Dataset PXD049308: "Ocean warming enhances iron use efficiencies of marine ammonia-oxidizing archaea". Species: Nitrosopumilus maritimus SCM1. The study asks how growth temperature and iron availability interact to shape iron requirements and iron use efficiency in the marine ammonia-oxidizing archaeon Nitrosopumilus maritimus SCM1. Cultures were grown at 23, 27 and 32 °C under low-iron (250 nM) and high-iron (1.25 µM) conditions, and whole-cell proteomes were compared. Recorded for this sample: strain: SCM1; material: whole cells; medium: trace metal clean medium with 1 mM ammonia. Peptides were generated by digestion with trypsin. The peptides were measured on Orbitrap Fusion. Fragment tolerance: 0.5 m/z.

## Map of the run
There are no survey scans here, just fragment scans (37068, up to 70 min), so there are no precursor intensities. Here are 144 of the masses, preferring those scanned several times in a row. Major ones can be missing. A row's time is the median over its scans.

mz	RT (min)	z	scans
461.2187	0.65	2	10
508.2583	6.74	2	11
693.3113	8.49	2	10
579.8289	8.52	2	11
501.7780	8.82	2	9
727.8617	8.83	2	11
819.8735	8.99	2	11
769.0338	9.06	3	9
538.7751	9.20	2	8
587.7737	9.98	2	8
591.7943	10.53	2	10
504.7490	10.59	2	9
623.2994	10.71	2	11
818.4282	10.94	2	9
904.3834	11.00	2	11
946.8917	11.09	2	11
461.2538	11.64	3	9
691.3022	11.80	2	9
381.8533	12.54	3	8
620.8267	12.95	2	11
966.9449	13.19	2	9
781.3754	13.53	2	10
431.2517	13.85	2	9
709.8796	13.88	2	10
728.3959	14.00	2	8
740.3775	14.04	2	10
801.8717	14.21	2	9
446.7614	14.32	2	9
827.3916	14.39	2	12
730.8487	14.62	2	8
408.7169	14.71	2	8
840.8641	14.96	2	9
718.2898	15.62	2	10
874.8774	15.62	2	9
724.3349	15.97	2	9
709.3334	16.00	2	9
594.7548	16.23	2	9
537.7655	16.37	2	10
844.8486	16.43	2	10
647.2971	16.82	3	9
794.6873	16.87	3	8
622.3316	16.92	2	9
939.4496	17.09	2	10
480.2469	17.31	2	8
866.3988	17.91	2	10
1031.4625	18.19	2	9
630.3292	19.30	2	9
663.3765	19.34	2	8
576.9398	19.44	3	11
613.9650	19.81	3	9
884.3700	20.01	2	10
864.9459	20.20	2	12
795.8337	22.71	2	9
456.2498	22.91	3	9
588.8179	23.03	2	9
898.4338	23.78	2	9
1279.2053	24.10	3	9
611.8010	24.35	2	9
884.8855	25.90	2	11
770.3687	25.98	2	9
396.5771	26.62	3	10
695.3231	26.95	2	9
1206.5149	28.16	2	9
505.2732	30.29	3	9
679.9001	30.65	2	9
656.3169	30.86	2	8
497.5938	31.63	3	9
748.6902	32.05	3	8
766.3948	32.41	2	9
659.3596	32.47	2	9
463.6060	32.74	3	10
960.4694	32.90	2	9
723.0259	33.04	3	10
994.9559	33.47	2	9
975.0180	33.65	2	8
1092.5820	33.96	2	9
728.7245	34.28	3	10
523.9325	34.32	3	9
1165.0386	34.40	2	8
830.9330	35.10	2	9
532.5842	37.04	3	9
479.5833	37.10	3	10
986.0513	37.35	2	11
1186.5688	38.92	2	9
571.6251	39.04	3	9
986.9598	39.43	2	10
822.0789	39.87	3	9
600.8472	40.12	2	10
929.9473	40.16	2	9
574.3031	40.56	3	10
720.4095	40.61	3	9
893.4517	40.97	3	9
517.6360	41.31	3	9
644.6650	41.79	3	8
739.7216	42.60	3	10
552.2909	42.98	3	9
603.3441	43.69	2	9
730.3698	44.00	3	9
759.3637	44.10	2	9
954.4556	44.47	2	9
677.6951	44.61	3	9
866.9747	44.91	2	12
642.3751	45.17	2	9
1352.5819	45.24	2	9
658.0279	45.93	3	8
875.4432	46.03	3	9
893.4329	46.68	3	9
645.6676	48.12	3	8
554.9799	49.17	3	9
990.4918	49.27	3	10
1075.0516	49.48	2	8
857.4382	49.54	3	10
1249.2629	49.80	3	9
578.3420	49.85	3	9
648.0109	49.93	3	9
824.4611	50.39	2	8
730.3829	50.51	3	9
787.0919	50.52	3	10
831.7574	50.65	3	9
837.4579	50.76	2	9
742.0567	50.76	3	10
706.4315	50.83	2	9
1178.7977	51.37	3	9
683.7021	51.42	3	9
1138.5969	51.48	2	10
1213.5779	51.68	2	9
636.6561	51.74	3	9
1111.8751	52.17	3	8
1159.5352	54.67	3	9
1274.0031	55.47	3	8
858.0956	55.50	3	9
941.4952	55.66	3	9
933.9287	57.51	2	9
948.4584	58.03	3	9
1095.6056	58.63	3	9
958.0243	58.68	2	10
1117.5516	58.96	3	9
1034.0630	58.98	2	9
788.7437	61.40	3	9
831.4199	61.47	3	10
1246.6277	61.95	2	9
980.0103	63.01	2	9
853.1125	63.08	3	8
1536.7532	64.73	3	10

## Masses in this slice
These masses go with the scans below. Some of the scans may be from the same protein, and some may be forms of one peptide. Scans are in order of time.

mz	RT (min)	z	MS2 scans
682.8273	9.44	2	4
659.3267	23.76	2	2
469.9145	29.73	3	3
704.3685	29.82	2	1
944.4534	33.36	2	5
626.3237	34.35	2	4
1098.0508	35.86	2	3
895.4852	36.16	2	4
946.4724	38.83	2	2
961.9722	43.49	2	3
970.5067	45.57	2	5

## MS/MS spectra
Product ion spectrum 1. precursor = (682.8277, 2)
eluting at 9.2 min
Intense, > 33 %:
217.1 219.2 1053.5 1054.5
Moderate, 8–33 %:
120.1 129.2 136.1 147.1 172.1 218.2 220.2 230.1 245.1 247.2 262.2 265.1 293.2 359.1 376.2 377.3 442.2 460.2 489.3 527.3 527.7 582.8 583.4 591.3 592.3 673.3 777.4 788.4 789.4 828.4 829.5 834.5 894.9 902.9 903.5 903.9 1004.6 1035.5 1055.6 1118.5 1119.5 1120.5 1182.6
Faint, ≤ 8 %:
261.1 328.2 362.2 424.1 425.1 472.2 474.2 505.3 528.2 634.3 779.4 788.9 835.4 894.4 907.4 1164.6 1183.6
Assigned peaks: 147.1 (y1 +K); 261.1 (y2 +N); 376.2 (y3 +D); 489.3 (y4 +I); 788.4 (y7 +GNQ); 1118.5 (y10 +DTN); 247.2 (b2 +VF); 362.2 (b3 +D); 634.3 (b6 +TNG); 129.2 (y1-H2O); 359.1 (y3-NH3); 472.2 (y4-NH3); 219.2 (a2); 120.1 (F immonium)
Matches:
1. VFDTNGNQIDNK 90%

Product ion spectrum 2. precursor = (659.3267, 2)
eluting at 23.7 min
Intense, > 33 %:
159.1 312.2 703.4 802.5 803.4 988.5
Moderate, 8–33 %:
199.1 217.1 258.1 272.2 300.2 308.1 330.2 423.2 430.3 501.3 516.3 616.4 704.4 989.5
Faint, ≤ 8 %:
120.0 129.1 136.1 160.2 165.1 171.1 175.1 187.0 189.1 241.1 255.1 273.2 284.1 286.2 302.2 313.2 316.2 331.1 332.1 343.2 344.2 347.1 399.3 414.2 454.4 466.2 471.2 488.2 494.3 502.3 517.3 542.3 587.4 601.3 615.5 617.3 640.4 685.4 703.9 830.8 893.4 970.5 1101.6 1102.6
Assigned peaks: 175.1 (y1 +R); 272.2 (y2 +P); 343.2 (y3 +A); 430.3 (y4 +S); 501.3 (y5 +A); 616.4 (y6 +D); 703.4 (y7 +S); 802.5 (y8 +V); 988.5 (y9 +W); 1101.6 (y10 +L); 217.1 (b2 +DT); 330.2 (b3 +L); 516.3 (b4 +W); 615.5 (b5 +V); 255.1 (y2-NH3); 685.4 (y7-H2O); 970.5 (y9-H2O); 199.1 (b2-H2O); 312.2 (b3-H2O); 189.1 (a2); 302.2 (a3); 488.2 (a4); 587.4 (a5); 159.1 (W immonium); 502.3 (y5 isotope); 517.3 (b4 isotope); 617.3 (y6 isotope); 803.4 (y8 isotope); 989.5 (y9 isotope); 1102.6 (y10 isotope)
Matches:
1. DTLWVSDASAPR 99%

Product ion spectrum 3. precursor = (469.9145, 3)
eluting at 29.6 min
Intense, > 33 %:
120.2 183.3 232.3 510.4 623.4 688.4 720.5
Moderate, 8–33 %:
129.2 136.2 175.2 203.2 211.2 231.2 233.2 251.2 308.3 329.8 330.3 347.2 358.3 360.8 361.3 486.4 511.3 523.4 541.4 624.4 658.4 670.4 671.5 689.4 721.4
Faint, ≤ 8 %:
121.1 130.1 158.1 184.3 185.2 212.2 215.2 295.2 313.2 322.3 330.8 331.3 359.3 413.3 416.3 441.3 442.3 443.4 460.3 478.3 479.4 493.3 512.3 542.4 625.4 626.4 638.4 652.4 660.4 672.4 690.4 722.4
Assigned peaks: 175.2 (y1 +R); 232.3 (y2 +G); 347.2 (y3 +D); 510.4 (y4 +Y); 623.4 (y5 +L); 720.5 (y6 +P); 360.8 (y6++); 203.2 (b2 +DS); 541.4 (b5 +KPL); 688.4 (b6 +F); 158.1 (y1-NH3); 493.3 (y4-NH3); 313.2 (b3-H2O); 523.4 (b5-H2O); 670.4 (b6-H2O); 120.2 (F immonium); 136.2 (Y immonium); 511.3 (y4 isotope); 542.4 (b5 isotope); 624.4 (y5 isotope); 671.5 (b6-H2O isotope); 689.4 (b6 isotope); 721.4 (y6 isotope)
Matches:
1. DSKPLFPLYDGR 99%

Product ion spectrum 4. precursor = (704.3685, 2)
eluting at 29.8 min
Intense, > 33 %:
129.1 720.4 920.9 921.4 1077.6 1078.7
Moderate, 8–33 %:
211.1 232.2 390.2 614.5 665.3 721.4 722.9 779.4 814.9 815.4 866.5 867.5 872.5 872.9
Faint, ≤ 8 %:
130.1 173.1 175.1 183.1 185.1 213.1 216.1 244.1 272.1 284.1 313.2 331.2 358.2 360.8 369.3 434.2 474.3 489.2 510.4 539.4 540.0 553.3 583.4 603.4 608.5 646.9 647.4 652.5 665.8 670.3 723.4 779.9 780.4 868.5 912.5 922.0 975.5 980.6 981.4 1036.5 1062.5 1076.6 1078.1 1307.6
The same neutral mass as scan 3, at another charge and at about the same time. Shared peaks include that scan's y2, y6 and y6++.
Assigned peaks: 232.2 (y2 +GR); 720.4 (y6); 360.8 (y6++); 867.5 (y7 +F); 434.2 (y7++); 980.6 (y8 +L); 1077.6 (y9 +P); 539.4 (y9++); 603.4 (y10++ +K); 646.9 (y11++ +S); 331.2 (b3 +DSK); 185.1 (b2-H2O); 313.2 (b3-H2O); 670.3 (b6-H2O); 721.4 (y6 isotope); 868.5 (y7 isotope); 981.4 (y8 isotope)
Matches:
1. DSKPLFPLYDGR 99%

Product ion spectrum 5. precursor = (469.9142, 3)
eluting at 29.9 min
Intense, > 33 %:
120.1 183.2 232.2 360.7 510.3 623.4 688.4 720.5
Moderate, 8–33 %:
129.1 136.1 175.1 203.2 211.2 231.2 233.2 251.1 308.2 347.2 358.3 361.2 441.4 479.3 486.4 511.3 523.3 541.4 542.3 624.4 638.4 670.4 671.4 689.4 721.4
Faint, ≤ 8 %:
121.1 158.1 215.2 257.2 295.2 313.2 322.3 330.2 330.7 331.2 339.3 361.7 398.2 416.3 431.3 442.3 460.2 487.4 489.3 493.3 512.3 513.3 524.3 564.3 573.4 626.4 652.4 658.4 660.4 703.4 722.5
Same precursor as scan 3 and at about the same time. Shared peaks include scan 3's b5, b6, y2, y3, y4, y5, y6 and y6++.
Assigned peaks: 232.2 (y2 +GR); 347.2 (y3 +D); 510.3 (y4 +Y); 623.4 (y5 +L); 720.5 (y6 +P); 360.7 (y6++); 203.2 (b2 +DS); 541.4 (b5 +KPL); 688.4 (b6 +F); 158.1 (y1-NH3); 330.2 (y3-NH3); 493.3 (y4-NH3); 703.4 (y6-NH3); 313.2 (b3-H2O); 523.3 (b5-H2O); 670.4 (b6-H2O); 175.1 (y1 or a2); 120.1 (F immonium); 136.1 (Y immonium); 511.3 (y4 isotope); 542.3 (b5 isotope); 624.4 (y5 isotope); 671.4 (b6-H2O isotope); 689.4 (b6 isotope); 721.4 (y6 isotope)
Matches:
1. DSKPLFPLYDGR 99%

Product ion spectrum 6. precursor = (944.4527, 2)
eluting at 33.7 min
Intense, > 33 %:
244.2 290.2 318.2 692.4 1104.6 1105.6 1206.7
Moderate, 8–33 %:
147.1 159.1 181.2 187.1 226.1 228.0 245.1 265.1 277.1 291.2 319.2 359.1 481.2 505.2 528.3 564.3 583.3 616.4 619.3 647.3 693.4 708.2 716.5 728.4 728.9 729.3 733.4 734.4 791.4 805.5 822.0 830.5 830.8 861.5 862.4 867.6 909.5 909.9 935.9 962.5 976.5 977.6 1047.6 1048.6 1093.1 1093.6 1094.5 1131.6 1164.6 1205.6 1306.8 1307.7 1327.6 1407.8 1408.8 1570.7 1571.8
Assigned peaks: 147.1 (y1 +K); 244.2 (y2 +P); 359.1 (y3 +D); 692.4 (y6 +GYI); 805.5 (y7 +I); 976.5 (y9 +GN); 1047.6 (y10 +A); 1104.6 (y11 +G); 1205.6 (y12 +T); 1306.8 (y13 +T); 1407.8 (y14 +T); 1570.7 (y15 +Y); 318.2 (b2 +MW); 481.2 (b3 +Y); 226.1 (y2-H2O); 564.3 (b4-H2O); 290.2 (a2); 159.1 (W immonium); 693.4 (y6 isotope); 1048.6 (y10 isotope); 1105.6 (y11 isotope); 1408.8 (y14 isotope); 1571.8 (y15 isotope)
Matches:
1. MWYTTTGAGNIGYIDPK 99%

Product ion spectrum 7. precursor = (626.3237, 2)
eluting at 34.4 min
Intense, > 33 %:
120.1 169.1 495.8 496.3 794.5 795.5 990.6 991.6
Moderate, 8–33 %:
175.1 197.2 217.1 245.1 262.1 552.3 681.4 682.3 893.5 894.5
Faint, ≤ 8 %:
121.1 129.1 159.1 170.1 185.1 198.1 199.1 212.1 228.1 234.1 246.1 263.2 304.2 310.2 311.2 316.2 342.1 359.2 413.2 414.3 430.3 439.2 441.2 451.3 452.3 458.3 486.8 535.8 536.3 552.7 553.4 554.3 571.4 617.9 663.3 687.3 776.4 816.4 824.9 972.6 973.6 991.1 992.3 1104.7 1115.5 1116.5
Assigned peaks: 175.1 (y1 +R); 304.2 (y2 +E); 451.3 (y3 +F); 552.3 (y4 +T); 681.4 (y5 +E); 794.5 (y6 +L); 893.5 (y7 +V); 990.6 (y8 +P); 495.8 (y8++); 552.7 (y9++ +N); 262.1 (b2 +FN); 359.2 (b3 +P); 458.3 (b4 +V); 571.4 (b5 +L); 663.3 (y5-H2O); 776.4 (y6-H2O); 972.6 (y8-H2O); 486.8 (y8-H2O++); 245.1 (b2-NH3); 342.1 (b3-NH3); 441.2 (b4-NH3); 234.1 (a2); 430.3 (a4); 682.3 (y5 isotope); 795.5 (y6 isotope); 894.5 (y7 isotope)
Matches:
1. FNPVLETFER 99%

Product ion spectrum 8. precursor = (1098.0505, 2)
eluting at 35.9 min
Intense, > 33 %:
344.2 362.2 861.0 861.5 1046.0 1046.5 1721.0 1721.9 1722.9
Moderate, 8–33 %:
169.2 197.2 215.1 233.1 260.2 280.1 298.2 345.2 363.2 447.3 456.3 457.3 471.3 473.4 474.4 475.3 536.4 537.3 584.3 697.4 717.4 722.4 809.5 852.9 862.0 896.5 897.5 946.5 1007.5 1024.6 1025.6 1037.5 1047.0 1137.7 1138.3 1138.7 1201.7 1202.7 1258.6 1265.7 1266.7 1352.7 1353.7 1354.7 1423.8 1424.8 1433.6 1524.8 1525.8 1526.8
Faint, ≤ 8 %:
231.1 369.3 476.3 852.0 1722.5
Assigned peaks: 260.2 (y2 +LK); 536.4 (y4 +FE); 722.4 (y6 +GE); 809.5 (y7 +S); 896.5 (y8 +S); 1024.6 (y9 +Q); 1137.7 (y10 +I); 1265.7 (y11 +Q); 1352.7 (y12 +S); 1423.8 (y13 +A); 1524.8 (y14 +T); 1721.0 (y16 +PV); 861.0 (y16++); 233.1 (b2 +MT); 362.2 (b3 +E); 475.3 (b4 +I); 1007.5 (y9-NH3); 852.0 (y16-H2O++); 215.1 (b2-H2O); 344.2 (b3-H2O); 447.3 (a4); 363.2 (b3 isotope); 476.3 (b4 isotope); 897.5 (y8 isotope); 1025.6 (y9 isotope); 1353.7 (y12 isotope); 1424.8 (y13 isotope); 1525.8 (y14 isotope); 1721.9 (y16 isotope)
Matches:
1. MTEIPVTASQIQSSGEFELK 99%

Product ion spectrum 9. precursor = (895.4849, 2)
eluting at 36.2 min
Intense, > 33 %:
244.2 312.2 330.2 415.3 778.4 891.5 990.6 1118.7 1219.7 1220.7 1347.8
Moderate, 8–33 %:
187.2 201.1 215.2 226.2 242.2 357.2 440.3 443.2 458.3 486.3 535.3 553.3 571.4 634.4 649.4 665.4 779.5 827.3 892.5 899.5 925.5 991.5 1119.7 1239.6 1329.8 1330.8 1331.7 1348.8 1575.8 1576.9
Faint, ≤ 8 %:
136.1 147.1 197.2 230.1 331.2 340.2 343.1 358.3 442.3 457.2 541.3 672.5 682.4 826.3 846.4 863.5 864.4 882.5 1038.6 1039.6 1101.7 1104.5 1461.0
Assigned peaks: 147.1 (y1 +K); 244.2 (y2 +P); 357.2 (y3 +L); 486.3 (y4 +E); 649.4 (y5 +Y); 778.4 (y6 +E); 891.5 (y7 +I); 990.6 (y8 +V); 1118.7 (y9 +Q); 1219.7 (y10 +T); 1347.8 (y11 +Q); 1461.0 (y12 +I); 1575.8 (y13 +D); 215.2 (b2 +LT); 330.2 (b3 +D); 443.2 (b4 +I); 571.4 (b5 +Q); 672.5 (b6 +T); 899.5 (b8 +QV); 226.2 (y2-H2O); 340.2 (y3-NH3); 1101.7 (y9-NH3); 1329.8 (y11-H2O); 1330.8 (y11-NH3); 665.4 (y11-H2O++); 197.2 (b2-H2O); 312.2 (b3-H2O); 553.3 (b5-H2O); 882.5 (b8-NH3); 187.2 (a2); 415.3 (a4); 136.1 (Y immonium); 358.3 (y3 isotope); 779.5 (y6 isotope); 892.5 (y7 isotope); 991.5 (y8 isotope); 1119.7 (y9 isotope); 1220.7 (y10 isotope); 1331.7 (y11-NH3 isotope); 1348.8 (y11 isotope); 1576.9 (y13 isotope)
Matches:
1. LTDIQTQVIEYELPK 99%

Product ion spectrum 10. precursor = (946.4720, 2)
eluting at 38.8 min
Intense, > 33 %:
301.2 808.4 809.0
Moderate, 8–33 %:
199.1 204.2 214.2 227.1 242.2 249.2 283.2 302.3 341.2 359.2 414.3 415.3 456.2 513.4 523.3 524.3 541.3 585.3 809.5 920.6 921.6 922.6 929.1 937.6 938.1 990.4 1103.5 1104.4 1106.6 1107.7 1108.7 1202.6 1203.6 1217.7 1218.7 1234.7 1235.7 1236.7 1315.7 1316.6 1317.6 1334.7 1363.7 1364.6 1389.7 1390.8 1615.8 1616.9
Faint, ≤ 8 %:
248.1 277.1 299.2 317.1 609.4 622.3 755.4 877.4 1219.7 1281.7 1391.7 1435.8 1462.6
Assigned peaks: 204.2 (y2 +GK); 301.2 (y3 +P); 414.3 (y4 +L); 513.4 (y5 +V); 755.4 (y7 +EI); 1389.7 (y12); 1615.8 (y14 +PE); 808.4 (y14++); 277.1 (b2 +YI); 283.2 (y3-H2O); 609.4 (y6-NH3); 990.4 (b8-H2O); 249.2 (a2); 937.6 (precursor-H2O++); 415.3 (y4 isotope); 1390.8 (y12 isotope)
Matches:
1. YIPENDEFEEIVLPGK 90%

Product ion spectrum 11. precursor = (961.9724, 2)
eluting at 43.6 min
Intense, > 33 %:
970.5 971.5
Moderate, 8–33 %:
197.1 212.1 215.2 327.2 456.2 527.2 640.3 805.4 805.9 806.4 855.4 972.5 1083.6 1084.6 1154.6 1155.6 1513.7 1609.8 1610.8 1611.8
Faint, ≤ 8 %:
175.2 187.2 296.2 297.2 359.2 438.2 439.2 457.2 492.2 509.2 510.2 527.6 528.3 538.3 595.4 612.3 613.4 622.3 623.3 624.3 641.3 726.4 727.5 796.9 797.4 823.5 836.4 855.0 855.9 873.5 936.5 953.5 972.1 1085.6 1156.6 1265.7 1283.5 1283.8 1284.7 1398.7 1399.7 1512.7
Assigned peaks: 175.2 (y1 +R); 538.3 (y4 +TFD); 726.4 (y6 +GM); 873.5 (y7 +F); 970.5 (y8 +P); 1083.6 (y9 +L); 1154.6 (y10 +A); 1283.5 (y11 +E); 1398.7 (y12 +D); 1512.7 (y13 +N); 1609.8 (y14 +P); 805.4 (y14++); 855.0 (y15++ +V); 215.2 (b2 +IT); 640.3 (b6); 1265.7 (y11-H2O); 197.1 (b2-H2O); 296.2 (b3-H2O); 622.3 (b6-H2O); 623.3 (b6-NH3); 823.5 (b8-NH3); 936.5 (b9-NH3); 187.2 (a2); 612.3 (a6); 624.3 (b6-NH3 isotope); 641.3 (b6 isotope); 727.5 (y6 isotope); 971.5 (y8 isotope); 1084.6 (y9 isotope); 1155.6 (y10 isotope); 1399.7 (y12 isotope); 1610.8 (y14 isotope)
Matches:
1. ITVPNDEALPFGMTFDR 99%

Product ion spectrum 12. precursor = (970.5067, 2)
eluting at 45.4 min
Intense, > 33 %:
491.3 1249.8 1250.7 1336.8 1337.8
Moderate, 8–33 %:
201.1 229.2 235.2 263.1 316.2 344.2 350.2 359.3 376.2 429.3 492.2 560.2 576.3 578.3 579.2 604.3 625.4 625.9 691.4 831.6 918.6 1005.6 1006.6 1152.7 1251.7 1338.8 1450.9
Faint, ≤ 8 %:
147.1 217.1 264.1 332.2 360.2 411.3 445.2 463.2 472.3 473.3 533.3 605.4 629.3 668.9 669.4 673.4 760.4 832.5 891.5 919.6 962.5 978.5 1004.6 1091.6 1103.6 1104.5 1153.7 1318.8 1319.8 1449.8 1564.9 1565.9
Assigned peaks: 147.1 (y1 +K); 359.3 (y3 +LV); 472.3 (y4 +I); 831.6 (y8); 918.6 (y9 +S); 1005.6 (y10 +S); 1152.7 (y11 +F); 1249.8 (y12 +P); 625.4 (y12++); 1336.8 (y13 +S); 668.9 (y13++); 1449.8 (y14 +I); 263.1 (b2 +FD); 376.2 (b3 +I); 491.3 (b4 +D); 604.3 (b5 +I); 691.4 (b6 +S); 229.2 (y2-NH3); 1318.8 (y13-H2O); 1319.8 (y13-NH3); 473.3 (b4-H2O); 673.4 (b6-H2O); 1004.6 (b9-H2O); 1091.6 (b10-H2O); 1450.9 (b14-H2O); 235.2 (a2); 463.2 (a4); 576.3 (a5); 760.4 (a7); 492.2 (b4 isotope); 605.4 (b5 isotope); 832.5 (y8 isotope); 919.6 (y9 isotope); 1006.6 (y10 isotope); 1153.7 (y11 isotope)
Matches:
1. FDIDISPFSSGSNTILVK 99%

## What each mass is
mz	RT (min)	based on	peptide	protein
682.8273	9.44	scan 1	VFDTNGNQIDNK	Copper resistance D domain protein (A9A1N3)
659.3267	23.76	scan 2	DTLWVSDASAPR	Copper resistance D domain protein (A9A1N3)
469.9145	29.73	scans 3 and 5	DSKPLFPLYDGR	Copper resistance D domain protein (A9A1N3)
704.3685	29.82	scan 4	DSKPLFPLYDGR	Copper resistance D domain protein (A9A1N3)
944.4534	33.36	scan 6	MWYTTTGAGNIGYIDPK	Copper resistance D domain protein (A9A1N3)
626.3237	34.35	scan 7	FNPVLETFER	Copper resistance D domain protein (A9A1N3)
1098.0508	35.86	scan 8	MTEIPVTASQIQSSGEFELK	Copper resistance D domain protein (A9A1N3)
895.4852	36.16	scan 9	LTDIQTQVIEYELPK	Copper resistance D domain protein (A9A1N3)
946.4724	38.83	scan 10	YIPENDEFEEIVLPGK	Copper resistance D domain protein (A9A1N3)
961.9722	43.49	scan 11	ITVPNDEALPFGMTFDR	Copper resistance D domain protein (A9A1N3)
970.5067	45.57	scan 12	FDIDISPFSSGSNTILVK	Copper resistance D domain protein (A9A1N3)

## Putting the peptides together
- Scans 1, 2, 3, 4, 5, 6, 7, 8, 9, 10, 11 and 12: 10 peptides of Copper resistance D domain protein (Nmar_1652, A9A1N3). These scans cover residues 60-71, 466-483, 567-605, 698-713, 728-744, 784-810 and 872-891 of its 927 residues.